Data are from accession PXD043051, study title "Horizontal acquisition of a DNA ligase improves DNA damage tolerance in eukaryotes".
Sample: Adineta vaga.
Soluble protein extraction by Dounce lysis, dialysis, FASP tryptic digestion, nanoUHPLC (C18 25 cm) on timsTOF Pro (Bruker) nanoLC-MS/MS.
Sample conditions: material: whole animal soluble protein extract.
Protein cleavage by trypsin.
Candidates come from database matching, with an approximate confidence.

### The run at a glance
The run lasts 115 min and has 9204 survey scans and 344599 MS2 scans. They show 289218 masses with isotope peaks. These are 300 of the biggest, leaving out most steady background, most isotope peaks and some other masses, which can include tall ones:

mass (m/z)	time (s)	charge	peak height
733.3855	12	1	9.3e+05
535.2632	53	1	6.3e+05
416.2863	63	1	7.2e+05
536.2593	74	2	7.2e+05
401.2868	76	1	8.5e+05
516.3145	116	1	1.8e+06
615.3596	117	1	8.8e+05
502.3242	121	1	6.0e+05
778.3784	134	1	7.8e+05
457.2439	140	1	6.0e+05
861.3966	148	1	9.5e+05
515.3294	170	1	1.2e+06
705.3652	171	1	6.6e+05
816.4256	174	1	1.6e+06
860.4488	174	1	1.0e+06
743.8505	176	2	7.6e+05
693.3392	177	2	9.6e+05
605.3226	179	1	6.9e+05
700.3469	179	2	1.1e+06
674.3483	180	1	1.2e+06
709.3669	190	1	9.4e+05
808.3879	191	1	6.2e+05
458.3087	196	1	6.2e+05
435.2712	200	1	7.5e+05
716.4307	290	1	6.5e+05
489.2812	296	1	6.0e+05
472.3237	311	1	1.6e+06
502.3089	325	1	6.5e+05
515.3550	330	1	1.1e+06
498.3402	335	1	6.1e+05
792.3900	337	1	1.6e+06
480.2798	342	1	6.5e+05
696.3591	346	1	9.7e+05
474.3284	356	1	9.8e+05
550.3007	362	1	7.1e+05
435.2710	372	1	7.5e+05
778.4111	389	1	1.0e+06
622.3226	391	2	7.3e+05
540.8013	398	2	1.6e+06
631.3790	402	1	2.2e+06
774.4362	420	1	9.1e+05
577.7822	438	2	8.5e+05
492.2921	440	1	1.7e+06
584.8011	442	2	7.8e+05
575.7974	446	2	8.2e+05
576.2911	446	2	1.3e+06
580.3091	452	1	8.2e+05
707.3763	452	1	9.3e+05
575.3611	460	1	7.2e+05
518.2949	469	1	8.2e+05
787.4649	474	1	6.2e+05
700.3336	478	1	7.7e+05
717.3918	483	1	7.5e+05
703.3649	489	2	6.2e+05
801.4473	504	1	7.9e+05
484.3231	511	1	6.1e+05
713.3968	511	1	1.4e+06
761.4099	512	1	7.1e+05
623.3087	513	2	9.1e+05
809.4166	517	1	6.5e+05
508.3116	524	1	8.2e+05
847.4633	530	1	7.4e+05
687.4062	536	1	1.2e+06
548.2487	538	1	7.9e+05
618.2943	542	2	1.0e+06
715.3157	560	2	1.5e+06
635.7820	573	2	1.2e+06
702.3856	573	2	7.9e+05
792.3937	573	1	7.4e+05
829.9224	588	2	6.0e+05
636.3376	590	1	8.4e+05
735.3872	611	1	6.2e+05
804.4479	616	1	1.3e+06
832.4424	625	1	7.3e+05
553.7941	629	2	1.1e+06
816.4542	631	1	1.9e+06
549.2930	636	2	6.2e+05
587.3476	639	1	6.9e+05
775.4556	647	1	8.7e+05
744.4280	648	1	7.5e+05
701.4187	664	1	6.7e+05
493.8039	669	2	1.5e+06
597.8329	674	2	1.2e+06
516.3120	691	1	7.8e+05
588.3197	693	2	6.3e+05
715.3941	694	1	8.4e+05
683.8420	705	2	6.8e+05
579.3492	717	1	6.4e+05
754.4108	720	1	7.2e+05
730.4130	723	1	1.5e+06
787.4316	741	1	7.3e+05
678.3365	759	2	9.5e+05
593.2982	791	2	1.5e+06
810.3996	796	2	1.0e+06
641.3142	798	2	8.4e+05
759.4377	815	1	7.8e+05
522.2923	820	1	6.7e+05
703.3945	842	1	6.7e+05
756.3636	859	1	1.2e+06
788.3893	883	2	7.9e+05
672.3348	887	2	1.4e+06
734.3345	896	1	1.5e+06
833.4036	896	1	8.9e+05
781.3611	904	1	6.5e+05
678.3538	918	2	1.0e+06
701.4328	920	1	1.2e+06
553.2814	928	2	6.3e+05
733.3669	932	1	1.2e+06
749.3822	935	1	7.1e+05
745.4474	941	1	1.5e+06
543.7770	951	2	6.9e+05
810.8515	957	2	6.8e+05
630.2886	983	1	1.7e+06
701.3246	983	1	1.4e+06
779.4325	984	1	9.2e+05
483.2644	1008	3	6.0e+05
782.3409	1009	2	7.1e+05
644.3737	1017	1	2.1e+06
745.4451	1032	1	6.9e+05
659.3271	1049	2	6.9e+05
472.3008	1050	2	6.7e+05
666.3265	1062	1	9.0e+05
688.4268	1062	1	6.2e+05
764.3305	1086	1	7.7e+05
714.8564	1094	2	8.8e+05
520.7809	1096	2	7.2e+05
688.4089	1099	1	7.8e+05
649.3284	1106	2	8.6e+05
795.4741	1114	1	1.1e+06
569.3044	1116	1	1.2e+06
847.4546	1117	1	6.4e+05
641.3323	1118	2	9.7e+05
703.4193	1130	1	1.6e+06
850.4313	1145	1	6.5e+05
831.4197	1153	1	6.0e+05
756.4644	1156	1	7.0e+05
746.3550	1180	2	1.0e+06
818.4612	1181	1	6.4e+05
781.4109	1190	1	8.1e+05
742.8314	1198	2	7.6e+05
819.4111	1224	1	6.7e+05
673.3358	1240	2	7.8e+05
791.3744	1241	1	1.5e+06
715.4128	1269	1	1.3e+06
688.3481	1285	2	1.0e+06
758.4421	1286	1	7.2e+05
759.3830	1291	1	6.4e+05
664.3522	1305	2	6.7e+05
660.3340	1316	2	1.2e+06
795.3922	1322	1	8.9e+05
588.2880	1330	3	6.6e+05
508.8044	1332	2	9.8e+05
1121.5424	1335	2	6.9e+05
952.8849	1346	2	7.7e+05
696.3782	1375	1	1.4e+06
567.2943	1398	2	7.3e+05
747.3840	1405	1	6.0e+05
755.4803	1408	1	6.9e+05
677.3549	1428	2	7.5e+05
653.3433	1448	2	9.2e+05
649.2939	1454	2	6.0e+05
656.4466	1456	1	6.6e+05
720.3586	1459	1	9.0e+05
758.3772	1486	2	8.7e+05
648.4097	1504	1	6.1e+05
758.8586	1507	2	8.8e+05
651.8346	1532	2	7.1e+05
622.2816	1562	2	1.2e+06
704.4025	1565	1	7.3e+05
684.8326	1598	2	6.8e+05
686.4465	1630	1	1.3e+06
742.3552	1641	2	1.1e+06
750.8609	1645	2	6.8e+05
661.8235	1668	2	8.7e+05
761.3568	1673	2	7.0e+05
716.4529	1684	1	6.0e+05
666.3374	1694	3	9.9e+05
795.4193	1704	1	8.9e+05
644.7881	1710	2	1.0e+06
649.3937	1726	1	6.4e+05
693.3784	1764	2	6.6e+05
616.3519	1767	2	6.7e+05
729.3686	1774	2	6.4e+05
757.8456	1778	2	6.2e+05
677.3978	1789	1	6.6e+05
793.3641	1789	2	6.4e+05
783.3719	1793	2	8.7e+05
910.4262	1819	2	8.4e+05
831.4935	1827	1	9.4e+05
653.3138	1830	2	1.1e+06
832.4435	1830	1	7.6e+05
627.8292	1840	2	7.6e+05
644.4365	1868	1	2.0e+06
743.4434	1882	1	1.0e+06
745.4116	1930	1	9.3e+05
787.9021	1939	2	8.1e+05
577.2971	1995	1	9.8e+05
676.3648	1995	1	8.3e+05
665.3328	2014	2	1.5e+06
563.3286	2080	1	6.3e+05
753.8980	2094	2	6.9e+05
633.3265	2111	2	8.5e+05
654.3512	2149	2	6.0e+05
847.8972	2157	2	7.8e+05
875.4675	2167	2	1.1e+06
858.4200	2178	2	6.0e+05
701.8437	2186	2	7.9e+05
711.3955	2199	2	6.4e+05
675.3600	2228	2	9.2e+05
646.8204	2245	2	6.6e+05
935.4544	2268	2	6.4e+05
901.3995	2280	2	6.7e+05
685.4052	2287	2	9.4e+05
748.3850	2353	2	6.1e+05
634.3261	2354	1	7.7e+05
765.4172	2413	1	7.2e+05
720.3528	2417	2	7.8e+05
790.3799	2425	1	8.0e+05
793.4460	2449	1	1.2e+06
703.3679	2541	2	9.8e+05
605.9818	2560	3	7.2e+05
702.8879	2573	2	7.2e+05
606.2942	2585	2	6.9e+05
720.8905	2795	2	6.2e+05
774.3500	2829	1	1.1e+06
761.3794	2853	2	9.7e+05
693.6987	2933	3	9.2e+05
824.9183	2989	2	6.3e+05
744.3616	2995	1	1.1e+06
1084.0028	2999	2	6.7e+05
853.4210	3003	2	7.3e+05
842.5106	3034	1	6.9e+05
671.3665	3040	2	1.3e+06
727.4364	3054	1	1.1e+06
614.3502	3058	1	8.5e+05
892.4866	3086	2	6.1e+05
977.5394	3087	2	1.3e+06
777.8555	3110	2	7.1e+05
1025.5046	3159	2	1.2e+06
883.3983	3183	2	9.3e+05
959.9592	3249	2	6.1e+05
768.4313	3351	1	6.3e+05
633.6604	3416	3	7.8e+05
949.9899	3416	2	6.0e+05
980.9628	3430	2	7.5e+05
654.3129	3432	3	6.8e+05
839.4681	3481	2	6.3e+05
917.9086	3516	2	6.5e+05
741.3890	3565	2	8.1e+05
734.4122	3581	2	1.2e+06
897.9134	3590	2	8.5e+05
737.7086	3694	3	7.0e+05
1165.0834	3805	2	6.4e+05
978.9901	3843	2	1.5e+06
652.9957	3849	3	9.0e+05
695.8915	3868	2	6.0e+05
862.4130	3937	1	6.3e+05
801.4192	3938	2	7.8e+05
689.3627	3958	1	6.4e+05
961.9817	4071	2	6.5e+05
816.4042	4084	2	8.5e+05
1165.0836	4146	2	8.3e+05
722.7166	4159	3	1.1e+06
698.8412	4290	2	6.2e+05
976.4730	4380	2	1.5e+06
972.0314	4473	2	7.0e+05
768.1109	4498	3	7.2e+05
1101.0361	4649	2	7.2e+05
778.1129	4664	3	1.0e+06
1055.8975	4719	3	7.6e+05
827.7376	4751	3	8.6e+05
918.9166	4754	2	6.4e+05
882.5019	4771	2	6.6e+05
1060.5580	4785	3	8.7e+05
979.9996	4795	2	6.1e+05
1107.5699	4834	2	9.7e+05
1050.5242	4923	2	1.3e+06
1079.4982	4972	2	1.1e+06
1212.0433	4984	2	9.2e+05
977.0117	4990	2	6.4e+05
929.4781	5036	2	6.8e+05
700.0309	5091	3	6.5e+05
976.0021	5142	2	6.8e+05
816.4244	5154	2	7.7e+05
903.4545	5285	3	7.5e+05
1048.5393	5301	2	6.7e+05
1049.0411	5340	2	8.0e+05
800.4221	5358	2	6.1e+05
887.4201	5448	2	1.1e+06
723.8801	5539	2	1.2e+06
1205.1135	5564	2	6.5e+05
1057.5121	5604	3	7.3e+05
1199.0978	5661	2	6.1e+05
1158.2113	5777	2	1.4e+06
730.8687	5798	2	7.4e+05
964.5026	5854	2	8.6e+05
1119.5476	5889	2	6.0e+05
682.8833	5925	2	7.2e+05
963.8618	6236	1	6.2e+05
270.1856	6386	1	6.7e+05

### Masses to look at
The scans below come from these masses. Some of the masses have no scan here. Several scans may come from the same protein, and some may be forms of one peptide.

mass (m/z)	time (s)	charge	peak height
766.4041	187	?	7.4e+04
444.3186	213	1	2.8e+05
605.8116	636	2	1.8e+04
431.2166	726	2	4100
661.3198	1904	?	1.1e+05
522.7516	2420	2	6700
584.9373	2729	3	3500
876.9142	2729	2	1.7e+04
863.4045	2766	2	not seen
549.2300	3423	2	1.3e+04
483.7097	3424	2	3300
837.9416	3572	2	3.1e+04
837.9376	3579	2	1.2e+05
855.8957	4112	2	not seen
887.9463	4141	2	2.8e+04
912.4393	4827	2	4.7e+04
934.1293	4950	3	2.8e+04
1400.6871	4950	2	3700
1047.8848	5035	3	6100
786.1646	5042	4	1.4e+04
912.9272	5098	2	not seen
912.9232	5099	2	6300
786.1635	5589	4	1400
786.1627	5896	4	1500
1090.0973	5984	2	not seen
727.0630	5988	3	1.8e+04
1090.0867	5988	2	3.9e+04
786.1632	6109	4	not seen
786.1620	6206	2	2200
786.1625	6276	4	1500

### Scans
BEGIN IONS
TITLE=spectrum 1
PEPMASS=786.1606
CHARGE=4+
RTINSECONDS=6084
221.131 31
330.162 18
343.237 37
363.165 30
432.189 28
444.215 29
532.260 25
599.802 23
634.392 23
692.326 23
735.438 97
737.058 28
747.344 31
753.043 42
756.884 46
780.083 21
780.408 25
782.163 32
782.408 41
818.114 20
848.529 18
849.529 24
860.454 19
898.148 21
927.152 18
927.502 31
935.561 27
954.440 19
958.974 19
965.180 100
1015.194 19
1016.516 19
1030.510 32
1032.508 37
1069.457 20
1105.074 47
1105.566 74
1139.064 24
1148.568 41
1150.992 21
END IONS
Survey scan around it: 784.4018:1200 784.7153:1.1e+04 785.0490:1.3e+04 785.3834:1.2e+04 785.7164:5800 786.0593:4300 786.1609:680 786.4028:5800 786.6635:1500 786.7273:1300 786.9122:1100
First choice: TFNSVE[+14.0157]IKPEMVGHYLGE[+14.0157]FSITYKPVK, probability 25% / TFNSVE[+14.0157]IKPE[+14.0157]MVGHYLGEFSITYKPVK, probability 10%
Peak annotations, assuming the first:
y3	343.237
y5	634.392
y6	735.438
y7	848.529
y8	935.561
y19^2	1105.074
y19^3	737.058
y23^3	898.148
y24^3	927.152
y25^3	965.180
b3	363.165
b6	692.326
b17^2	958.974
b18^2	1030.510
b4-H2O	432.189
b20-NH3^2	1139.064
a2	221.131

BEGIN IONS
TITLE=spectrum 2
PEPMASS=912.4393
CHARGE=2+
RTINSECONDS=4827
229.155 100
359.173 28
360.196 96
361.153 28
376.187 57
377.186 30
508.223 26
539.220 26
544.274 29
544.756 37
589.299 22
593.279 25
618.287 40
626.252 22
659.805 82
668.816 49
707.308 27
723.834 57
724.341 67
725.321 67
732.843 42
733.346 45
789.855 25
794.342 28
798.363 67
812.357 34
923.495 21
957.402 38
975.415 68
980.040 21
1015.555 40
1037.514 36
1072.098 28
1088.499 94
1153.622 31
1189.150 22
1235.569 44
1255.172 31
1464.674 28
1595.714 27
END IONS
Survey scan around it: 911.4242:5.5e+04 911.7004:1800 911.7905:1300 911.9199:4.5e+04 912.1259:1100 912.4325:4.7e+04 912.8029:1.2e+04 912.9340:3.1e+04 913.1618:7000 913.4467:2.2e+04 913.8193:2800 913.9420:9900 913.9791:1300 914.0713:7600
First choice: THNGESVSYLFTQMPL, probability 99%
Peak annotations:
y2	229.155
y3	360.196
y5	589.299
b5	539.220
b6	626.252
b7	725.321
b8	812.357
b9	975.415
b10	1088.499
b10^2	544.756
b11	1235.569
b11^2	618.287
b12^2	668.816
b13	1464.674
b13^2	732.843
b14	1595.714
b14^2	798.363
b7-H2O	707.308
b8-H2O	794.342
b9-H2O	957.402
b12-H2O^2	659.805
b13-H2O^2	723.834
b14-NH3^2	789.855
int(TQM)	361.153
int(FTQM)	508.223
b13-H2O^2+i	724.341
b13^2+i	733.346

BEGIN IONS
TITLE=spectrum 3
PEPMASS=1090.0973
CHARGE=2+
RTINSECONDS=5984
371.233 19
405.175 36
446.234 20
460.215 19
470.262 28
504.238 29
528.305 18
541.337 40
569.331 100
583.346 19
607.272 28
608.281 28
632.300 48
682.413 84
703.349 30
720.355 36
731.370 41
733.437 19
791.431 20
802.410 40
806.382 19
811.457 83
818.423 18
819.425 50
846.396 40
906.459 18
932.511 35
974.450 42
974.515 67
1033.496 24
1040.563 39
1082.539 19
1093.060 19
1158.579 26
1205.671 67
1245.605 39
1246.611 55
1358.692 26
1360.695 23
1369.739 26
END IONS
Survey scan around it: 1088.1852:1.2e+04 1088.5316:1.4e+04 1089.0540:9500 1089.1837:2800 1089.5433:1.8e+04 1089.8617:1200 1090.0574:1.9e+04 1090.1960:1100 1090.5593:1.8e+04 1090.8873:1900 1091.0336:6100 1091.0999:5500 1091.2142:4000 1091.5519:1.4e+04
First choice: VPTTGIIEYPFDLANIIFR, probability 90%
Peak annotations:
y6	733.437
y10	1205.671
y18^2	1040.563
b6	569.331
b7	682.413
b8	811.457
b9	974.515
y16-H2O^2	932.511
a6	541.337
int(PTTGI)	470.262
int(PTTGII)	583.346

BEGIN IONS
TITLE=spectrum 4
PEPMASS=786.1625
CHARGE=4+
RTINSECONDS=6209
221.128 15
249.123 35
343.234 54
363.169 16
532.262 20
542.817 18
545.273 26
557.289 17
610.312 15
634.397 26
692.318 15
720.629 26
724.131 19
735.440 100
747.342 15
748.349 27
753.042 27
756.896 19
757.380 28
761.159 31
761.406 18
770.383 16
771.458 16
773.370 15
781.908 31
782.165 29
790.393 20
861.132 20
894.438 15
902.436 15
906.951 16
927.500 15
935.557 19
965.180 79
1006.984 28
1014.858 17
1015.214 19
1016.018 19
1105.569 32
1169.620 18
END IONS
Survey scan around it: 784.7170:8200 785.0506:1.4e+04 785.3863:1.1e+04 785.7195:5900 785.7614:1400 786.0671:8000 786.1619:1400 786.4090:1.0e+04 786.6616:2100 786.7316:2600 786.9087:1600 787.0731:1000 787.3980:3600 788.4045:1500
First choice: TFNSVE[+14.0157]IKPEMVGHYLGE[+14.0157]FSITYKPVK, probability 10% / TFNSVE[+14.0157]IKPE[+14.0157]MVGHYLGEFSITYKPVK, probability 10%
Peak annotations, assuming the first:
y3	343.234
y5	634.397
y6	735.440
y8	935.557
y25^3	965.180
y25^4	724.131
b2	249.123
b3	363.169
b6	692.318
a2	221.128
p-NH3^4	781.908
p-NH3^4+i	782.165

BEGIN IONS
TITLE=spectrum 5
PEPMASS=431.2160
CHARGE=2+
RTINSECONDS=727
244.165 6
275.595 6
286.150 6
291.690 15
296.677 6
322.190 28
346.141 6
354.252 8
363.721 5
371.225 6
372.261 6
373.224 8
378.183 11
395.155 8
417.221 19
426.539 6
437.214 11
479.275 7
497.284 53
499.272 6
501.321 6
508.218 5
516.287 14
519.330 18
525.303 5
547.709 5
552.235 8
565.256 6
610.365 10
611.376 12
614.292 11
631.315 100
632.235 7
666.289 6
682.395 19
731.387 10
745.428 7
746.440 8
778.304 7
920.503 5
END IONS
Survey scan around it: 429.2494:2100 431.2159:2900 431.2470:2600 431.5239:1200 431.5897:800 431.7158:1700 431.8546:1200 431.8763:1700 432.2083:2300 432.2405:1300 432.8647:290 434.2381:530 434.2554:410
First choice: MVDVGGQR, probability 70%
Peak annotations:
y4	417.221
y5	516.287
y6	631.315
b3	346.141
y2-NH3	286.150
y5-NH3	499.272
y6-NH3	614.292

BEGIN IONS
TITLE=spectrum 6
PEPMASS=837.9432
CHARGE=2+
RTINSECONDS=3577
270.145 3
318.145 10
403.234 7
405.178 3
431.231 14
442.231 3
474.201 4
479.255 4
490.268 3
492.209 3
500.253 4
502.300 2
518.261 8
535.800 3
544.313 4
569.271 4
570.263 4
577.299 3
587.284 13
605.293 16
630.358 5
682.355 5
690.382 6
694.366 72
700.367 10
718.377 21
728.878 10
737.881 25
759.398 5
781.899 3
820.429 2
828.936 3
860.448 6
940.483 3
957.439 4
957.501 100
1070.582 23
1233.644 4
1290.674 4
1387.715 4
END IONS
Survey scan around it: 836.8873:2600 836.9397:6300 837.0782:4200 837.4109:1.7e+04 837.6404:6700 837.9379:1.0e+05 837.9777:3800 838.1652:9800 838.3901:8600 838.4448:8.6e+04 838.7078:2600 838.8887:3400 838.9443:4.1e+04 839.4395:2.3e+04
First choice: ISSPGYLPTEQDVLR, probability 99%
Peak annotations:
y4	502.300
y5	630.358
y6	759.398
y7	860.448
y8	957.501
y8^2	479.255
y9	1070.582
y9^2	535.800
y10	1233.644
y11	1290.674
y12	1387.715
y12^2	694.366
y13^2	737.881
b5	442.231
b6	605.293
b7	718.377
y8-NH3	940.483
y13-H2O^2	728.878
b3-H2O	270.145
b6-H2O	587.284
b7-H2O	700.367
a6	577.299
a7	690.382
p-H2O^2	828.936
int(PGY)	318.145
int(SPGY)	405.178
int(PGYL)	431.231

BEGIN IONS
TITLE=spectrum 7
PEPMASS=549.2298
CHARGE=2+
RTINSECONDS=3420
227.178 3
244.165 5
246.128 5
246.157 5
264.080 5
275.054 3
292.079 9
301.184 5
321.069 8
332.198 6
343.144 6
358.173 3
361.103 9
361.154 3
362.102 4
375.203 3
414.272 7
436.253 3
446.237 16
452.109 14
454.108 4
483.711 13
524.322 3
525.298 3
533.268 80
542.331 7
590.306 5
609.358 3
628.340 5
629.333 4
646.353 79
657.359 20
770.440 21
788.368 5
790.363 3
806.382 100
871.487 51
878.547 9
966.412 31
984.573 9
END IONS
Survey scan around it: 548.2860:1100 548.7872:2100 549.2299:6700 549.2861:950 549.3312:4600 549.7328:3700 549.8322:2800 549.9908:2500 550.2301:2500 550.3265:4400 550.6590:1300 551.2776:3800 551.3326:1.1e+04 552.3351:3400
First choice: MC[+57.0215]C[+57.0215]LSAEAR, probability 99%
Peak annotations:
y2	246.157
y3	375.203
y4	446.237
y5	533.268
y6	646.353
y7	806.382
y8	966.412
y8^2	483.711
b2	292.079
b3	452.109
y3-NH3	358.173
y6-H2O	628.340
y7-H2O	788.368
int(C[+57.0215]C[+57.0215])	321.069
int(C[+57.0215]LS-H2O)	343.144
int(C[+57.0215]LS)	361.154

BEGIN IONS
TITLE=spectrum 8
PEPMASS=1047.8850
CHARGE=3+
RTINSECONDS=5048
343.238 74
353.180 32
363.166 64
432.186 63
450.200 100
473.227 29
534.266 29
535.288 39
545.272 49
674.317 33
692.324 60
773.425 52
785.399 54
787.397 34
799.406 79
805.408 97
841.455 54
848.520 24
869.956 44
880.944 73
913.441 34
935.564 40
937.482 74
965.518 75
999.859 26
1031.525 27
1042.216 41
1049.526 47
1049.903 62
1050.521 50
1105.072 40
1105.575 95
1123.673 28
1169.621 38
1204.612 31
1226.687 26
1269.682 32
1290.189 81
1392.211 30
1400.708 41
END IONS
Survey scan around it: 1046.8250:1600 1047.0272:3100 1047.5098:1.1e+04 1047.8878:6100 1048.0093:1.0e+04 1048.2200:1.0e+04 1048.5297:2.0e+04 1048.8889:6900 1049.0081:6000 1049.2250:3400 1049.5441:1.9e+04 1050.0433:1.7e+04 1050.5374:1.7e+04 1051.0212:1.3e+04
First choice: unidentified

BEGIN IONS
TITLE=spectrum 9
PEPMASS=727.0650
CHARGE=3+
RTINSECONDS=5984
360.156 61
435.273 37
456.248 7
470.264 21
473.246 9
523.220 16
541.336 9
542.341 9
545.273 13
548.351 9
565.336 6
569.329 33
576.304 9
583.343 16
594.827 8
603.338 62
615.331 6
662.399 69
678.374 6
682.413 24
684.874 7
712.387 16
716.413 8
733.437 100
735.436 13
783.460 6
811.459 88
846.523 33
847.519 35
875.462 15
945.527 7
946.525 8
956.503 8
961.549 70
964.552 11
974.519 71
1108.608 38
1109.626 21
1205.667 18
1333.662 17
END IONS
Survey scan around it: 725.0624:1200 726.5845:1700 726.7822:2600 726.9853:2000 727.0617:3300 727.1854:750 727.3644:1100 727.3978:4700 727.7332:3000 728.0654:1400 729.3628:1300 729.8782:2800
The same neutral mass as scan 3, in a different charge state and at about the same time. Recurring here: that scan's b6, b7, b8, b9, y6 and y10.
First choice: VPTTGIIEYPFDLANIIFR, probability 99%
Peak annotations:
y3	435.273
y4	548.351
y5	662.399
y6	733.437
y7	846.523
y8	961.549
y9	1108.608
y10	1205.667
y10^2	603.338
y11^2	684.874
b5	456.248
b6	569.329
b7	682.413
b8	811.459
b9	974.519
b12	1333.662
y6-NH3	716.413
y10-NH3^2	594.827
b9-H2O	956.503
a6	541.336
a8	783.460
a9	946.525
int(PFD)	360.156
int(PTTGI)	470.264
int(YPFD)	523.220
int(PTTGII)	583.343
y7+i	847.519

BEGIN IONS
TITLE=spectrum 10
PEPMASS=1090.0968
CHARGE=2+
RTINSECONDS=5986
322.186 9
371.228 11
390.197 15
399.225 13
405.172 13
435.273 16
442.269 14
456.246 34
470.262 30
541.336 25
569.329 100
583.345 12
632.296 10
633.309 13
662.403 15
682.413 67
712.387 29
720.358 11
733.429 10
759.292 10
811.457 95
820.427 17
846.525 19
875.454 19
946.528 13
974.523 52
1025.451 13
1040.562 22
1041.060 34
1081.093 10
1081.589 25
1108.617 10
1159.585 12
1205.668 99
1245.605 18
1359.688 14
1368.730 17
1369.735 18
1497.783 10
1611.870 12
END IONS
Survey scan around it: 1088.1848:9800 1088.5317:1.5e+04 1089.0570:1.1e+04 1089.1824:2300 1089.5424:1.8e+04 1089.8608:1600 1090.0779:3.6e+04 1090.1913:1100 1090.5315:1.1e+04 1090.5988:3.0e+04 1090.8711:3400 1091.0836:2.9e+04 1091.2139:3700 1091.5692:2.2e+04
The same precursor as scan 3 and at about the same time. Recurring here: scan 3's b6, b7, b8, b9, y6, y10 and y18^2.
First choice: VPTTGIIEYPFDLANIIFR, probability 99%
Peak annotations:
y2	322.186
y3	435.273
y5	662.403
y6	733.429
y7	846.525
y9	1108.617
y10	1205.668
y11	1368.730
y12	1497.783
y18^2	1040.562
b4	399.225
b5	456.246
b6	569.329
b7	682.413
b8	811.457
b9	974.523
a4	371.228
a6	541.336
a9	946.528
p-H2O^2	1081.093
p-NH3^2	1081.589
int(PTTGI)	470.262
int(PTTGII)	583.345
y18^2+i	1041.060
y11+i	1369.735

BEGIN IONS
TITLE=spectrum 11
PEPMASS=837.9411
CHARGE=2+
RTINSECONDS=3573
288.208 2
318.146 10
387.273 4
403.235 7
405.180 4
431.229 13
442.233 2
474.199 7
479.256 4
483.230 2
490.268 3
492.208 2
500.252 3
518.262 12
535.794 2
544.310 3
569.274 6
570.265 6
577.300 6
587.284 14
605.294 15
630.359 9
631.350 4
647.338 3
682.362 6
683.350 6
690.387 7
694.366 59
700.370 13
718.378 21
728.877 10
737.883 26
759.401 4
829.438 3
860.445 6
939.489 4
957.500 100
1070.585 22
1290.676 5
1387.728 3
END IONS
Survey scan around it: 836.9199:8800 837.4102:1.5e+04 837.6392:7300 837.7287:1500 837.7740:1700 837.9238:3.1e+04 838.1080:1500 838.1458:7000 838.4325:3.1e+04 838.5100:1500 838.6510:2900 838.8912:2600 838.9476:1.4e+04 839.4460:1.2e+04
Same precursor as scan 6 and at about the same time. Shared peaks include scan 6's y8, y8^2, y9, y9^2, y11, y12, y12^2 and y13^2.
First choice: ISSPGYLPTEQDVLR, probability 99%
Peak annotations:
y2	288.208
y3	387.273
y5	630.359
y6	759.401
y7	860.445
y8	957.500
y8^2	479.256
y9	1070.585
y9^2	535.794
y11	1290.676
y12	1387.728
y12^2	694.366
y13^2	737.883
b5	442.233
b6	605.294
b7	718.378
y8-H2O	939.489
y13-H2O^2	728.877
b6-H2O	587.284
b7-H2O	700.370
a6	577.300
a7	690.387
p-NH3^2	829.438
int(PGY)	318.146
int(SPGY)	405.180
int(PGYL)	431.229

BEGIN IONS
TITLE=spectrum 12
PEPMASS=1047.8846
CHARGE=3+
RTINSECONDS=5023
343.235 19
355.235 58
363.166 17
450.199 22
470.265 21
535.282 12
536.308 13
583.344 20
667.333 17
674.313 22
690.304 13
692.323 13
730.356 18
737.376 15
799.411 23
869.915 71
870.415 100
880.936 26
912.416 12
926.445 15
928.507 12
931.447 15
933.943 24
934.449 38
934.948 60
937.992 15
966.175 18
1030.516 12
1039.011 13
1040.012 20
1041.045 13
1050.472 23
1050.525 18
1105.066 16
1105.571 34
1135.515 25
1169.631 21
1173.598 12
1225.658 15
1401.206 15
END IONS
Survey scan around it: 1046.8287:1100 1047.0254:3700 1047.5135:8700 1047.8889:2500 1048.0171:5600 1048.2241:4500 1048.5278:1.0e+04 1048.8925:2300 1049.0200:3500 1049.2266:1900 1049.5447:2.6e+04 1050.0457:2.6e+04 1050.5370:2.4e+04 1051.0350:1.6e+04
First choice: TFNSVE[+14.0157]IKPE[+14.0157]MVGHYLGEFSITYKPVK, probability 35%
Peak annotations:
y3	343.235
y19^2	1105.066
y21^2	1225.658
b3	363.166
b4	450.199
b6	692.323
b10	1173.598
b14^2	799.411
b15^2	880.936
b18^2	1030.516
b6-H2O	674.313
y19^2+i	1105.571

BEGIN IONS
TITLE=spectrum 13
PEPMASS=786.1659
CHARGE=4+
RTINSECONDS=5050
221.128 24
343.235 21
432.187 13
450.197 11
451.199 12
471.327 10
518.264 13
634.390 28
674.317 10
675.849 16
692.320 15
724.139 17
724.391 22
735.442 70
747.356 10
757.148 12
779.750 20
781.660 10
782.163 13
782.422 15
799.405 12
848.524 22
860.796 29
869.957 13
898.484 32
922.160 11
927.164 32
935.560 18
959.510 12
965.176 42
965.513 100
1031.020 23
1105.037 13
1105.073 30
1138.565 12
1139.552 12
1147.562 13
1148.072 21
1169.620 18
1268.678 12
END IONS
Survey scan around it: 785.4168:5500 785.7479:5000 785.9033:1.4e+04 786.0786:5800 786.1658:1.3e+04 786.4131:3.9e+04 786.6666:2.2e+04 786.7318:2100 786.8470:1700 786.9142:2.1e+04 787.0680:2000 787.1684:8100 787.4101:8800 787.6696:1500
First choice: TFNSVE[+14.0157]IKPE[+14.0157]MVGHYLGEFSITYKPVK, probability 85%
Peak annotations:
y3	343.235
y4	471.327
y5	634.390
y6	735.442
y7	848.524
y8	935.560
y11	1268.678
y15^2	869.957
y19^2	1105.073
y20^3	779.750
y24^3	927.164
y25^3	965.176
y25^4	724.139
b4	450.197
b6	692.320
b14^2	799.405
b20^2	1147.562
b4-H2O	432.187
b6-H2O	674.317
b20-H2O^2	1138.565
a2	221.128
p-H2O^4	781.660
y25^4+i	724.391
y25^3+i	965.513
b20^2+i	1148.072

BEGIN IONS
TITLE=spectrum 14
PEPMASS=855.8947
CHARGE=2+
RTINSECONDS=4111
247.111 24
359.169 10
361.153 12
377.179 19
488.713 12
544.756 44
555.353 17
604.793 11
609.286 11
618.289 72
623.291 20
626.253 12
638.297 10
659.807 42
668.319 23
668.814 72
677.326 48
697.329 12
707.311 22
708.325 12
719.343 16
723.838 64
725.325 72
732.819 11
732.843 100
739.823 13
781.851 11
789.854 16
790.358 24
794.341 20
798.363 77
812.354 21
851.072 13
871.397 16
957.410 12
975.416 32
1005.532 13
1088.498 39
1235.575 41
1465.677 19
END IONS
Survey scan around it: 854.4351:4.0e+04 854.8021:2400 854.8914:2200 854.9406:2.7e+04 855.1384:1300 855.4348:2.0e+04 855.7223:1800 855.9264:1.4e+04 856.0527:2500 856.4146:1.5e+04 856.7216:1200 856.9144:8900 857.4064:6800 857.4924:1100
Relative to scan 2, the neutral mass is about 113.09 Da lighter. The peaks in common include scan 2's b9, b10, b10^2, b11, b11^2, b12^2, b13^2 and b14^2. Shifted by that mass: scan 2's y3 to 247.111 (y2 here).
First choice: THNGESVSYLFTQMP, probability 99%
Peak annotations:
y2	247.111
y5	623.291
b6	626.253
b7	725.325
b8	812.354
b9	975.416
b10	1088.498
b10^2	544.756
b11	1235.575
b11^2	618.289
b12^2	668.814
b13^2	732.843
b14^2	798.363
y6-NH3	719.343
b7-H2O	707.311
b8-H2O	794.341
b9-H2O	957.410
b11-H2O^2	609.286
b12-H2O^2	659.807
b13-H2O^2	723.838
b14-NH3^2	789.854
a7	697.329
int(TQM)	361.153
b14-NH3^2+i	790.358

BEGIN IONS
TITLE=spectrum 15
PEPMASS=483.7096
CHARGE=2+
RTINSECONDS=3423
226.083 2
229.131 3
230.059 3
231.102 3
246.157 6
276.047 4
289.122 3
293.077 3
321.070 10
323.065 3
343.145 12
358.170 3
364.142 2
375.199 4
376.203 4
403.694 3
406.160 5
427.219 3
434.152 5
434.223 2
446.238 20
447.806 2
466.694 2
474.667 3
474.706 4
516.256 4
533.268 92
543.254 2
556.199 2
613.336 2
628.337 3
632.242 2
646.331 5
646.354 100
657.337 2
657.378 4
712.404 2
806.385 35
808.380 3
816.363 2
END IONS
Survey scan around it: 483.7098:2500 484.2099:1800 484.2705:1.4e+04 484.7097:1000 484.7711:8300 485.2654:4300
Compared with scan 7, this peptide measures about 131.04 Da lighter. The two peak together, so the shorter may have broken off the longer in the ion source. Shared peaks include that scan's y2, y3, y4, y5, y6 and y7. Moved by the same mass: that scan's b3 to 321.070 (b2 here).
First choice: C[+57.0215]C[+57.0215]LSAEAR, probability 99%
Peak annotations:
y2	246.157
y3	375.199
y4	446.238
y5	533.268
y6	646.354
y7	806.385
y7^2	403.694
b2	321.070
b3	434.152
y2-NH3	229.131
y3-NH3	358.170
y6-H2O	628.337
a2	293.077
a3	406.160
p-H2O^2	474.706

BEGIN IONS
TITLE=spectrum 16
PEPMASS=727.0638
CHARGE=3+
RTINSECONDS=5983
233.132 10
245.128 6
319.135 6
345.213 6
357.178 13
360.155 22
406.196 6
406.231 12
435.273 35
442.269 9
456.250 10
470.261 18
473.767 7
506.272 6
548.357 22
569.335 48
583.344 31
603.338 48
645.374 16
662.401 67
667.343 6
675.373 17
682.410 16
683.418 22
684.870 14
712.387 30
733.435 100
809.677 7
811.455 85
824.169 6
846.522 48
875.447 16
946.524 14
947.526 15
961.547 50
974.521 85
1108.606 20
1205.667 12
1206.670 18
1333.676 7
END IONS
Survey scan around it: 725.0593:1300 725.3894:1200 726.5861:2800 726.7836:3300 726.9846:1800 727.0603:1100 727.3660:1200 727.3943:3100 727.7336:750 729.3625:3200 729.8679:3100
The same precursor as scan 9 and at about the same time. The peaks in common include that scan's y5, y6, y7, y8, y9, y10, y10^2 and y11^2.
First choice: VPTTGIIEYPFDLANIIFR, probability 99%
Peak annotations:
y3	435.273
y4	548.357
y5	662.401
y6	733.435
y7	846.522
y8	961.547
y9	1108.606
y10	1205.667
y10^2	603.338
y11^2	684.870
b5	456.250
b6	569.335
b7	682.410
b8	811.455
b9	974.521
b12	1333.676
y5-NH3	645.374
a9	946.524
int(PF)	245.128
int(PTTG)	357.178
int(PFD)	360.155
int(IEY)	406.196
int(PTTGI)	470.261
int(PTTGII)	583.344
a9+i	947.526

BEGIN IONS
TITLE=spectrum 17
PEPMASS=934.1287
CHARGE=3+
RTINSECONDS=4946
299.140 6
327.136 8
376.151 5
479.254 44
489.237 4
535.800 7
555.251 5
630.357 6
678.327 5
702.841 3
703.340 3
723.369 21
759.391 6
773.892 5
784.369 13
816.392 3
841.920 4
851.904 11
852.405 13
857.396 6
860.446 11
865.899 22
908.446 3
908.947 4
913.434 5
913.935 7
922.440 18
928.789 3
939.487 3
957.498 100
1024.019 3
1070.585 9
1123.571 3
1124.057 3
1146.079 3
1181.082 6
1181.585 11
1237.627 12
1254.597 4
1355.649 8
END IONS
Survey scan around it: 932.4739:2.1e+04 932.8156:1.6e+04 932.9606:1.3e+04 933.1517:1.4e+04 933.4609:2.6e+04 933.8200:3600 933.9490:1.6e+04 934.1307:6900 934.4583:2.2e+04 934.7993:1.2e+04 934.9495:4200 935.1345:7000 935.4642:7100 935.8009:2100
First choice: YYLDSIDRIDTPDYLPTEQDVLR, probability 99%
Peak annotations:
y5	630.357
y6	759.391
y7	860.446
y8	957.498
y8^2	479.254
y9	1070.585
y9^2	535.800
y12^2	723.369
y13^2	773.892
y19^2	1123.571
y20^2	1181.082
y21^2	1237.627
b2	327.136
b4	555.251
b10	1254.597
b11	1355.649
b11^2	678.327
b13^2	784.369
b14^2	865.899
b15^2	922.440
y8-H2O	939.487
b14-NH3^2	857.396
b15-H2O^2	913.434
b15-NH3^2	913.935
a2	299.140
int(PDY)	376.151
int(PDYL)	489.237
y20^2+i	1181.585

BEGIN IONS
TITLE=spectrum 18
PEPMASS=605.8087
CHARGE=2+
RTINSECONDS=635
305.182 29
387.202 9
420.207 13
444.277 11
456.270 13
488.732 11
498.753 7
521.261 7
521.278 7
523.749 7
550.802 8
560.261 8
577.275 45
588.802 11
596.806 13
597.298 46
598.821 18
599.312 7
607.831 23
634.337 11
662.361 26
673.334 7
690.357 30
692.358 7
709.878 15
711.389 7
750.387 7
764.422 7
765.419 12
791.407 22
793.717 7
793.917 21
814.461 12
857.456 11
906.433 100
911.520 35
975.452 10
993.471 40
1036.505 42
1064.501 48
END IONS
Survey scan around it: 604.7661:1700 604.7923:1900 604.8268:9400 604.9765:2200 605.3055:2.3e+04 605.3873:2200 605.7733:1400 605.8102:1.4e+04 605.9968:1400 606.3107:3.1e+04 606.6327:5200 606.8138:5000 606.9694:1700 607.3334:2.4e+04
First choice: REYQLTDSAK, probability 99%
Peak annotations:
y3	305.182
y4	420.207
y5	521.261
y6	634.337
b4	577.275
b5	690.357
b6	791.407
b7	906.433
b8	993.471
b9	1064.501
y9-H2O	1036.505
b5-NH3	673.334
b6-H2O^2	387.202
b8-H2O	975.452
b9-H2O^2	523.749
a5	662.361
p-H2O^2	596.806
p-NH3^2	597.298

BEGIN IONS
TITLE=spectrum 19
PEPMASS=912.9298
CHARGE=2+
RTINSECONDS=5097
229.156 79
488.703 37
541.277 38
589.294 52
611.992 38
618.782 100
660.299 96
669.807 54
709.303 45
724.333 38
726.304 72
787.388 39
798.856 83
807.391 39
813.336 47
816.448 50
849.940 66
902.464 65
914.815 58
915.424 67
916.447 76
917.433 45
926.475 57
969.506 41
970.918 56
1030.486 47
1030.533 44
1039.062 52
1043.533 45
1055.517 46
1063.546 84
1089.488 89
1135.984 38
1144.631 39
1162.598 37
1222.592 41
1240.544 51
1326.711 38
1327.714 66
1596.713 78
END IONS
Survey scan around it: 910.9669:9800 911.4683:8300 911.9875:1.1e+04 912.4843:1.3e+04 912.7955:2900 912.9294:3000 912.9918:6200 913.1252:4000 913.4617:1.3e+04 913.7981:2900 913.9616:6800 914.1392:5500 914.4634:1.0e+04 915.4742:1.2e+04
Against scan 2, the neutral mass is about 0.98 Da heavier. The peaks in common include that scan's y2 and y5. Shifted by that mass, divided by the ion's charge: that scan's b7 to 726.304, b8 to 813.336, b10 to 1089.488, b11^2 to 618.782, b14 to 1596.713.
First choice: THN[+0.9840]GESVSYLFTQMPL, probability 55%
Peak annotations:
y2	229.156
y5	589.294
b7	726.304
b8	813.336
b9^2	488.703
b10	1089.488
b11^2	618.782
b14	1596.713
b14^2	798.856
b12-H2O^2	660.299
b13-H2O^2	724.333

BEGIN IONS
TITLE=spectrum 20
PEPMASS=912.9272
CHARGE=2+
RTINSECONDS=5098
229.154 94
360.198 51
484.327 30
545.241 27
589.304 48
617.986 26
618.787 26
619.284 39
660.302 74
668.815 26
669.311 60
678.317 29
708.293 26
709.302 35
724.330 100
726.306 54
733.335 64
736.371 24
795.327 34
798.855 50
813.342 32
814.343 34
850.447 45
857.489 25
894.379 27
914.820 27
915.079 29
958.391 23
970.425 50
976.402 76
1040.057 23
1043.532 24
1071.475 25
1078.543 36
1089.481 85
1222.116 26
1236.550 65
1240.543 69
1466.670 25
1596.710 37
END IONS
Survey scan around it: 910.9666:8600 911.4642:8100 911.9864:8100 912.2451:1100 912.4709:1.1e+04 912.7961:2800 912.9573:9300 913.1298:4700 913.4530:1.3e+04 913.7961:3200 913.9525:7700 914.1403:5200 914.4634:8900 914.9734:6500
Against scan 2, this peptide measures about 0.98 Da heavier. Shared peaks include scan 2's y2, y3 and y5. Moved by the same mass, divided by the ion's charge: scan 2's b7 to 726.306, b8 to 813.342, b9 to 976.402, b10 to 1089.481, b10^2 to 545.241.
First choice: THN[+0.9840]GESVSYLFTQMPL, probability 85%
Peak annotations:
y2	229.154
y3	360.198
y5	589.304
y6	736.371
b7	726.306
b8	813.342
b9	976.402
b10	1089.481
b10^2	545.241
b11	1236.550
b11^2	618.787
b12^2	669.311
b13^2	733.335
b14	1596.710
b14^2	798.855
b7-H2O	708.293
b8-H2O	795.327
b9-H2O	958.391
b10-H2O	1071.475
b12-H2O^2	660.302
b13-H2O^2	724.330
b11^2+i	619.284

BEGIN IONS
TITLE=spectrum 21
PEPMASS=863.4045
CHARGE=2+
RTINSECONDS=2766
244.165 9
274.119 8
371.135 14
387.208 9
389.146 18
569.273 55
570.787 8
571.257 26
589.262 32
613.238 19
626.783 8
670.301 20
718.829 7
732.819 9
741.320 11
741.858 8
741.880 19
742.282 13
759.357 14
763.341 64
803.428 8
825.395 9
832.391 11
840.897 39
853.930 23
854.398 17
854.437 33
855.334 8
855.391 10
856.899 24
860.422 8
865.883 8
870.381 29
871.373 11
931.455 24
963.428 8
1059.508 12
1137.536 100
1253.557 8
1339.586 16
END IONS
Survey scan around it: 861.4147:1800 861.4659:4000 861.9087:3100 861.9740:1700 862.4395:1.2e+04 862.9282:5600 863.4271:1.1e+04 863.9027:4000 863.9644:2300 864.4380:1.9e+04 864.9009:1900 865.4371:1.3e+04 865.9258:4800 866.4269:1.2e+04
First choice: SLWSDPGIKEC[+57.0215]YDR, probability 99%
Peak annotations:
y4	613.238
y5	742.282
y6	870.381
y9	1137.536
y9^2	569.273
y10^2	626.783
y11	1339.586
y11^2	670.301
y12^2	763.341
b3	387.208
b5	589.262
b12^2	718.829
b5-H2O	571.257
p-H2O^2	854.398
int(WS)	274.119
int(WSD-H2O)	371.135
int(WSD)	389.146

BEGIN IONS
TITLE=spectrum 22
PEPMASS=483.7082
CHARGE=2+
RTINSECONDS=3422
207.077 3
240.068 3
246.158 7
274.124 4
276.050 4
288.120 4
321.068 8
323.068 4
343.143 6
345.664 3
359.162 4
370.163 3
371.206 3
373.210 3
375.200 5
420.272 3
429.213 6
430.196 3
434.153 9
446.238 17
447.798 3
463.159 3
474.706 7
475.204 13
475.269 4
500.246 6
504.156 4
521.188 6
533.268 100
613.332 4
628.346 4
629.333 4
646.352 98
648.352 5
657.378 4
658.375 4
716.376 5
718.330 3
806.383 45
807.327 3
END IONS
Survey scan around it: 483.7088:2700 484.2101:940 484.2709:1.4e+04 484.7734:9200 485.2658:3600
Same precursor as scan 15 and at about the same time. The peaks in common include scan 15's b2, b3, y2, y3, y4, y5, y6 and y7.
First choice: C[+57.0215]C[+57.0215]LSAEAR, probability 99%
Peak annotations:
y2	246.158
y3	375.200
y4	446.238
y5	533.268
y6	646.352
y7	806.383
b2	321.068
b3	434.153
b4	521.188
y4-NH3	429.213
y6-H2O	628.346
y6-NH3	629.333
p-H2O^2	474.706
p-NH3^2	475.204
int(C[+57.0215]L)	274.124
int(SAE)	288.120

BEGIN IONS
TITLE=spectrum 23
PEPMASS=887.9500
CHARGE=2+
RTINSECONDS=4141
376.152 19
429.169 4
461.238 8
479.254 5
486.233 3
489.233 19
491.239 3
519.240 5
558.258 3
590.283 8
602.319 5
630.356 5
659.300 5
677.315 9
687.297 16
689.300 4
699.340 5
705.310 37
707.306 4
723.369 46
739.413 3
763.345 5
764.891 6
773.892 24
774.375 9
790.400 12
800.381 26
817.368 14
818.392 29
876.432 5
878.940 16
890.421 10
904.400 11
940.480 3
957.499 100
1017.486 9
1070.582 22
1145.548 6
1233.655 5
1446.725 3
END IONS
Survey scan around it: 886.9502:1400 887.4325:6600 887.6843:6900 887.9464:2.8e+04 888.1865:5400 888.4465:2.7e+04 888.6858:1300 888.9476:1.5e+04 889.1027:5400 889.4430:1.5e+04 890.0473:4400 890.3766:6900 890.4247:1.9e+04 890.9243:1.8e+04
Compared with scan 17, the neutral mass is about 1025.48 Da lighter. The peaks in common include that scan's y5, y8, y8^2, y9, y12^2 and y13^2.
First choice: IDTPDYLPTEQDVLR, probability 90%
Peak annotations:
y5	630.356
y8	957.499
y8^2	479.254
y9	1070.582
y10	1233.655
y12^2	723.369
y13^2	773.892
b6	705.310
b7	818.392
b10	1145.548
y8-NH3	940.480
y13-H2O^2	764.891
b6-H2O	687.297
b7-H2O	800.381
a6	677.315
a7	790.400
p-H2O^2	878.940
int(PDY)	376.152
int(PDYL)	489.233

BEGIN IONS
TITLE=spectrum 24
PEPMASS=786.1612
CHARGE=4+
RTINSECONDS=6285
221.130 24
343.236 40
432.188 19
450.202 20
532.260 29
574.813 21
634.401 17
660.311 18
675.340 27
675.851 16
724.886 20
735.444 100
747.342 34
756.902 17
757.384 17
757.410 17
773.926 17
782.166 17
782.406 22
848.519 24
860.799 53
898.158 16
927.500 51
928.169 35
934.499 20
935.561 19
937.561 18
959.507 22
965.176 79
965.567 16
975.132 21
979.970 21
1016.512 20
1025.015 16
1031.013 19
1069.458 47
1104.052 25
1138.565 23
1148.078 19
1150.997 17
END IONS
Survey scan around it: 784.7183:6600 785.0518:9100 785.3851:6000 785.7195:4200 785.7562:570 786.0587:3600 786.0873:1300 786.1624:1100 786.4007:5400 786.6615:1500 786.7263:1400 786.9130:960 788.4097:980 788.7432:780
First choice: TFNSVEIKPE[+14.0157]MVGHYLGE[+14.0157]FSITYKPVK, probability 10% / TFNSVE[+14.0157]IKPEMVGHYLGE[+14.0157]FSITYKPVK, probability 10% / TFNSVE[+14.0157]IKPE[+14.0157]MVGHYLGEFSITYKPVK, probability 10%
Peak annotations, assuming the first:
y3	343.236
y5	634.401
y6	735.444
y8	935.561
y23^3	898.158
y25^3	965.176
b4	450.202
b19^2	1104.052
b4-H2O	432.188
b20-H2O^2	1138.565
a2	221.130

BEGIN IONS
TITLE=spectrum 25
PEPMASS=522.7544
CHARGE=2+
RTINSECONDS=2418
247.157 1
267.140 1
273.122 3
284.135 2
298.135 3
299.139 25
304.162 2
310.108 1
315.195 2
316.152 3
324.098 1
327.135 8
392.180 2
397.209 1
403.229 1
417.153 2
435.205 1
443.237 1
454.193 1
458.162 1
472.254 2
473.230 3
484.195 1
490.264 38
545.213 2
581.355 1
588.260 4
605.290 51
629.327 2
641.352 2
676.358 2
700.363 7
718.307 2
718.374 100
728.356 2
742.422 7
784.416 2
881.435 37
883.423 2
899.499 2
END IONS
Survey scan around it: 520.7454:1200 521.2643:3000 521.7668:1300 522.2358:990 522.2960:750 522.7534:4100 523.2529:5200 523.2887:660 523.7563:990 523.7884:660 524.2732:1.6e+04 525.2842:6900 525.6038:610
First choice: YYLDSIDR, probability 99%
Peak annotations:
y3	403.229
y4	490.264
y5	605.290
y6	718.374
y7	881.435
b2	327.135
y2-NH3	273.122
y4-H2O	472.254
y4-NH3	473.230
y5-NH3	588.260
y6-H2O	700.363
a2	299.139
int(LDS)	316.152
int(YLD)	392.180

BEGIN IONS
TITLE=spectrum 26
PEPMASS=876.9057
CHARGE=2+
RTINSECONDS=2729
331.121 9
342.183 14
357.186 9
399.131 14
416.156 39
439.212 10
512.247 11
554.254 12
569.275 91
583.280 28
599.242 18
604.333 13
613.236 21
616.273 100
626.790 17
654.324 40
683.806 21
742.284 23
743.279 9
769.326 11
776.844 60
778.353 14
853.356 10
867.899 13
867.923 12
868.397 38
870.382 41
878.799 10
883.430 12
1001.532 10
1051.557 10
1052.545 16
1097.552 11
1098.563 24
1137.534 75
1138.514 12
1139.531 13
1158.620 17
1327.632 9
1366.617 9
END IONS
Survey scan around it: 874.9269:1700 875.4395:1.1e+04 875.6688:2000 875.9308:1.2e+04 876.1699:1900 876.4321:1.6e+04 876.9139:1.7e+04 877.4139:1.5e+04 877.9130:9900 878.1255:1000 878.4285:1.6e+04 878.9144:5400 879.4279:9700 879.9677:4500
First choice: SLWNDPGIKEC[+57.0215]YDR, probability 99%
Peak annotations:
y4	613.236
y5	742.284
y6	870.382
y9	1137.534
y9^2	569.275
y10^2	626.790
y11	1366.617
y11^2	683.806
y12^2	776.844
b5	616.273
b8	883.430
y6-NH3	853.356
b5-NH3	599.242
p-H2O^2	867.899
p-NH3^2	868.397
int(WND)	416.156

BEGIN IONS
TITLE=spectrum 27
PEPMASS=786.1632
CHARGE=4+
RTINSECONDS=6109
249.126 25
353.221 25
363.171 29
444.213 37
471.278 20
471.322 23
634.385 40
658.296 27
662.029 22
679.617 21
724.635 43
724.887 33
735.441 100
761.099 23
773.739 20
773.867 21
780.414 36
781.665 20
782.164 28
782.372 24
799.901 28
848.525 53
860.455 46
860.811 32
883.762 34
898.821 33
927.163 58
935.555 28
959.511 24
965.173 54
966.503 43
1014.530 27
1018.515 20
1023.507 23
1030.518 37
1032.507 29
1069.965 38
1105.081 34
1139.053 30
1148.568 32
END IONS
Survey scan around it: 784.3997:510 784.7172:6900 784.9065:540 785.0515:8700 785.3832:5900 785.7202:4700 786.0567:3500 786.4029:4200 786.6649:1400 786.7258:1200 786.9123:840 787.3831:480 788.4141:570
First choice: TFNSVE[+14.0157]IKPEMVGHYLGE[+14.0157]FSITYKPVK, probability 10% / TFNSVE[+14.0157]IKPE[+14.0157]MVGHYLGEFSITYKPVK, probability 10%
Peak annotations, assuming the first:
y4	471.322
y5	634.385
y6	735.441
y7	848.525
y8	935.555
y19^2	1105.081
y24^3	927.163
y25^3	965.173
b2	249.126
b3	363.171
b18^2	1030.518
b20-NH3^2	1139.053
p-H2O^4	781.665
int(NSVE[+14.0157])	444.213

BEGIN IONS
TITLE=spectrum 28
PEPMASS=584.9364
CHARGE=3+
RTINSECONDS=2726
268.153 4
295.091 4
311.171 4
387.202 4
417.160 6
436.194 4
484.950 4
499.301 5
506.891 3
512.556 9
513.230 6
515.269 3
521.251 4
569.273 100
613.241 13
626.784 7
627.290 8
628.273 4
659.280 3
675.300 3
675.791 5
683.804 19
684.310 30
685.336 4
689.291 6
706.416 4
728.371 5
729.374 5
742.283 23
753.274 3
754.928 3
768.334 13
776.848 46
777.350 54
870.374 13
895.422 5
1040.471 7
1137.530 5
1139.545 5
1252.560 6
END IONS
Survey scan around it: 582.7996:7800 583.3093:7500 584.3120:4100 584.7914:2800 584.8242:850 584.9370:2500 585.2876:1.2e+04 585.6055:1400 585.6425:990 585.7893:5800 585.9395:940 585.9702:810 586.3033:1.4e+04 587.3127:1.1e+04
The same neutral mass as scan 26, at another charge and at about the same time. Shared peaks include scan 26's y4, y5, y6, y9, y9^2, y10^2, y11^2 and y12^2.
First choice: SLWNDPGIKEC[+57.0215]YDR, probability 99%
Peak annotations:
y4	613.241
y5	742.283
y6	870.374
y8	1040.471
y9	1137.530
y9^2	569.273
y10	1252.560
y10^2	626.784
y11^2	683.804
y12^2	776.848
b3	387.202
y11-NH3^2	675.300
y12-NH3^2	768.334
int(PGIKEC[+57.0215])	685.336
y10^2+i	627.290
y11^2+i	684.310
y12^2+i	777.350

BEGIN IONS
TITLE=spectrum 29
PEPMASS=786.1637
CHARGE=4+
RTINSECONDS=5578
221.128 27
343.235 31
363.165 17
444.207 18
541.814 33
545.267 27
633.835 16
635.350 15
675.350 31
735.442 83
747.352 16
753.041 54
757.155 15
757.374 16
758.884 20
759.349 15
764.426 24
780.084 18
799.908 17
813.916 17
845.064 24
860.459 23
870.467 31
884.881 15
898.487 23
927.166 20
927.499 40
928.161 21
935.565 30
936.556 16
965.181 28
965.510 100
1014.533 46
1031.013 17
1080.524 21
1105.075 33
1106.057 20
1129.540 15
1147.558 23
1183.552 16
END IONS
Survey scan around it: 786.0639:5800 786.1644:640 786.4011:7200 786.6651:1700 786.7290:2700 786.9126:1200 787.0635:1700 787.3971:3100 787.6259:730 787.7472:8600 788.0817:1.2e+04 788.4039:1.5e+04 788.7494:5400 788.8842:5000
First choice: TFNSVE[+14.0157]IKPEMVGHYLGE[+14.0157]FSITYKPVK, probability 15% / TFNSVE[+14.0157]IKPE[+14.0157]MVGHYLGEFSITYKPVK, probability 10%
Peak annotations, assuming the first:
y3	343.235
y6	735.442
y8	935.565
y9^2	541.814
y19^2	1105.075
y24^3	927.166
y25^3	965.181
b3	363.165
b20^2	1147.558
a2	221.128
int(NSVE[+14.0157])	444.207
y24^3+i	927.499

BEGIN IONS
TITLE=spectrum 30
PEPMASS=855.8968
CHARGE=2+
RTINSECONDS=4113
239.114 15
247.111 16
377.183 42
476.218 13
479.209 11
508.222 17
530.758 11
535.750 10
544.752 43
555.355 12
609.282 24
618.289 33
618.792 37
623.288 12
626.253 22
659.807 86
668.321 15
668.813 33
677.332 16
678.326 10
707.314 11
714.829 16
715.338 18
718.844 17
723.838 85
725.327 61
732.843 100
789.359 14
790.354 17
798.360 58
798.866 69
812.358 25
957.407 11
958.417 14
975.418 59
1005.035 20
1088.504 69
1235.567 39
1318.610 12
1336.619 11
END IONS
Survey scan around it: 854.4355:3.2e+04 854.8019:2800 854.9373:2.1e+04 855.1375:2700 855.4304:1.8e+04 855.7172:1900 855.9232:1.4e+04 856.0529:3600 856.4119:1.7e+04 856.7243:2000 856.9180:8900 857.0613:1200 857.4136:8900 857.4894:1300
Same precursor as scan 14 and at about the same time. The peaks in common include scan 14's b10^2, b11, b11^2, b12^2, b13^2, b14^2, y2 and y5.
First choice: THNGESVSYLFTQMP, probability 99%
Peak annotations:
y2	247.111
y4	476.218
y5	623.288
b2	239.114
b6	626.253
b7	725.327
b8	812.358
b9	975.418
b10	1088.504
b10^2	544.752
b11	1235.567
b11^2	618.289
b12	1336.619
b12^2	668.813
b13^2	732.843
b14^2	798.360
b7-H2O	707.314
b9-H2O	957.407
b9-H2O^2	479.209
b10-H2O^2	535.750
b11-H2O^2	609.282
b12-H2O	1318.610
b12-H2O^2	659.807
b13-H2O^2	723.838
b14-H2O^2	789.359
int(FTQ)	377.183
int(FTQM)	508.222
b11^2+i	618.792
b14^2+i	798.866

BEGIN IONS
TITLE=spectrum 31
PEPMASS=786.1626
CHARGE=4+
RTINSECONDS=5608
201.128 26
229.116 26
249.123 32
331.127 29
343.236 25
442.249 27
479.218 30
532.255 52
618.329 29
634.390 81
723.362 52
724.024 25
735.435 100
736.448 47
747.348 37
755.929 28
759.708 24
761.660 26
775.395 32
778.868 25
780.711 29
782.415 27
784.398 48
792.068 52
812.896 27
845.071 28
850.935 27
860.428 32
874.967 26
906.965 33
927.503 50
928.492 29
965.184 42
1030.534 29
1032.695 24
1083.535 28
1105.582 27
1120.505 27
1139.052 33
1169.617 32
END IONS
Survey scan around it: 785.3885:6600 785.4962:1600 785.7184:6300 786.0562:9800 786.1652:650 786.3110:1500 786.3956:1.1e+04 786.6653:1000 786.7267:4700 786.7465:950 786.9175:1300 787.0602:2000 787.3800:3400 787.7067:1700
First choice: not identified

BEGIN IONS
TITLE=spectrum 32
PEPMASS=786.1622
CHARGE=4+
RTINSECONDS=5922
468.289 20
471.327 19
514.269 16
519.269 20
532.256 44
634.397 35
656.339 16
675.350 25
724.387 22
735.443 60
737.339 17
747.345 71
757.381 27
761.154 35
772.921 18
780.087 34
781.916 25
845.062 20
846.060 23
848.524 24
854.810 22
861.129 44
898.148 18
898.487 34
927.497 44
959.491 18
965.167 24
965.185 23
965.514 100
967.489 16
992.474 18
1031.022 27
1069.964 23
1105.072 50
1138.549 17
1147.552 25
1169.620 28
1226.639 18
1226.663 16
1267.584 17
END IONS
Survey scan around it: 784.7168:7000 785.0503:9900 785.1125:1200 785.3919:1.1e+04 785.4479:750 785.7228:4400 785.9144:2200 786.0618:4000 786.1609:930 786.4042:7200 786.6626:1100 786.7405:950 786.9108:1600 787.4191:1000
First choice: TFNSVE[+14.0157]IKPE[+14.0157]MVGHYLGEFSITYKPVK, probability 20% / TFNSVEIK[+14.0157]PE[+14.0157]MVGHYLGEFSITYKPVK, probability 5%
Peak annotations, assuming the first:
y4	471.327
y5	634.397
y6	735.443
y7	848.524
y8^2	468.289
y13^2	772.921
y19^2	1105.072
y23^3	898.148
y25^3	965.185
b20^2	1147.552
b20-H2O^2	1138.549
p-NH3^4	781.916
y23^3+i	898.487

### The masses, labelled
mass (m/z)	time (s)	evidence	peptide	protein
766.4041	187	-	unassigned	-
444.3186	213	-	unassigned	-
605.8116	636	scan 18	REYQLTDSAK	Guanine nucleotide-binding protein subunit alpha (A0A814CHG9)
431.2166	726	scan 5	MVDVGGQR (uncertain)	Guanine nucleotide-binding protein subunit alpha (A0A814CHG9), if the peptide is right
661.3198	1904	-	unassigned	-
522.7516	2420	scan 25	YYLDSIDR	Guanine nucleotide-binding protein subunit alpha (A0A814CHG9)
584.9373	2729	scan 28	SLWNDPGIKEC[+57.0215]YDR	a variant or close relative of Guanine nucleotide-binding protein subunit alpha (A0A814CHG9)
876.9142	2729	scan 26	SLWNDPGIKEC[+57.0215]YDR	a variant or close relative of Guanine nucleotide-binding protein subunit alpha (A0A814CHG9)
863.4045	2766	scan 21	SLWSDPGIKEC[+57.0215]YDR	Guanine nucleotide-binding protein subunit alpha (A0A814CHG9)
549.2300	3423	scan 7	MC[+57.0215]C[+57.0215]LSAEAR	Guanine nucleotide-binding protein subunit alpha (A0A814CHG9)
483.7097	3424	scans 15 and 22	C[+57.0215]C[+57.0215]LSAEAR	Guanine nucleotide-binding protein subunit alpha (A0A814CHG9)
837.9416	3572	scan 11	ISSPGYLPTEQDVLR	a variant or close relative of Guanine nucleotide-binding protein subunit alpha (A0A814CHG9)
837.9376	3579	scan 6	ISSPGYLPTEQDVLR	a variant or close relative of Guanine nucleotide-binding protein subunit alpha (A0A814CHG9)
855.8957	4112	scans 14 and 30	THNGESVSYLFTQMP	ribose-phosphate diphosphokinase (A0A814JIL5)
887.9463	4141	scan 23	IDTPDYLPTEQDVLR	a variant or close relative of Guanine nucleotide-binding protein subunit alpha (A0A814CHG9)
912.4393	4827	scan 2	THNGESVSYLFTQMPL	ribose-phosphate diphosphokinase (A0A814JIL5)
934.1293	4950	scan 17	YYLDSIDRIDTPDYLPTEQDVLR	a variant or close relative of Guanine nucleotide-binding protein subunit alpha (A0A814CHG9)
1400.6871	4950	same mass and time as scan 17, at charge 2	YYLDSIDRIDTPDYLPTEQDVLR	a variant or close relative of Guanine nucleotide-binding protein subunit alpha (A0A814CHG9)
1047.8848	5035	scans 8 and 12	TFNSVE[+14.0157]IKPE[+14.0157]MVGHYLGEFSITYKPVK (only a guess)	a variant or close relative of Guanine nucleotide-binding protein subunit alpha (A0A814CHG9), if the peptide is right
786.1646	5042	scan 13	TFNSVE[+14.0157]IKPE[+14.0157]MVGHYLGEFSITYKPVK	a variant or close relative of Guanine nucleotide-binding protein subunit alpha (A0A814CHG9)
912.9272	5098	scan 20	THN[+0.9840]GESVSYLFTQMPL	ribose-phosphate diphosphokinase (A0A814JIL5)
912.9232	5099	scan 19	THN[+0.9840]GESVSYLFTQMPL (uncertain)	ribose-phosphate diphosphokinase (A0A814JIL5), if the peptide is right
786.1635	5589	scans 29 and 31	TFNSVE[+14.0157]IKPEMVGHYLGE[+14.0157]FSITYKPVK (only a guess)	a variant or close relative of Guanine nucleotide-binding protein subunit alpha (A0A814CHG9), if the peptide is right
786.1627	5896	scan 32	TFNSVE[+14.0157]IKPE[+14.0157]MVGHYLGEFSITYKPVK (only a guess)	a variant or close relative of Guanine nucleotide-binding protein subunit alpha (A0A814CHG9), if the peptide is right
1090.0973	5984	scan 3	VPTTGIIEYPFDLANIIFR	a variant or close relative of Guanine nucleotide-binding protein subunit alpha (A0A814CHG9)
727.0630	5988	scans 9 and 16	VPTTGIIEYPFDLANIIFR	a variant or close relative of Guanine nucleotide-binding protein subunit alpha (A0A814CHG9)
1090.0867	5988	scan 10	VPTTGIIEYPFDLANIIFR	a variant or close relative of Guanine nucleotide-binding protein subunit alpha (A0A814CHG9)
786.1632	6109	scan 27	TFNSVE[+14.0157]IKPEMVGHYLGE[+14.0157]FSITYKPVK (only a guess)	a variant or close relative of Guanine nucleotide-binding protein subunit alpha (A0A814CHG9), if the peptide is right
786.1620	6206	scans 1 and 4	TFNSVE[+14.0157]IKPEMVGHYLGE[+14.0157]FSITYKPVK (only a guess)	a variant or close relative of Guanine nucleotide-binding protein subunit alpha (A0A814CHG9), if the peptide is right
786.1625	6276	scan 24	TFNSVEIKPE[+14.0157]MVGHYLGE[+14.0157]FSITYKPVK (only a guess)	a variant or close relative of Guanine nucleotide-binding protein subunit alpha (A0A814CHG9), if the peptide is right

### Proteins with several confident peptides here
- Scans 2, 14, 20 and 30: 2 peptides of ribose-phosphate diphosphokinase (BJG266_LOCUS25976, A0A814JIL5, Adineta steineri). These scans cover residues 349-364 of its 364 residues. Scan 19 may belong here too.
- Scans 3, 6, 7, 9, 10, 11, 13, 15, 16, 17, 18, 21, 22, 23, 25, 26 and 28: 11 peptides of Guanine nucleotide-binding protein subunit alpha (IZO911_LOCUS14429, A0A814CHG9, Adineta steineri) or of its close relatives. Scans 1, 4, 5, 12, 24, 27, 29 and 32 may belong here too.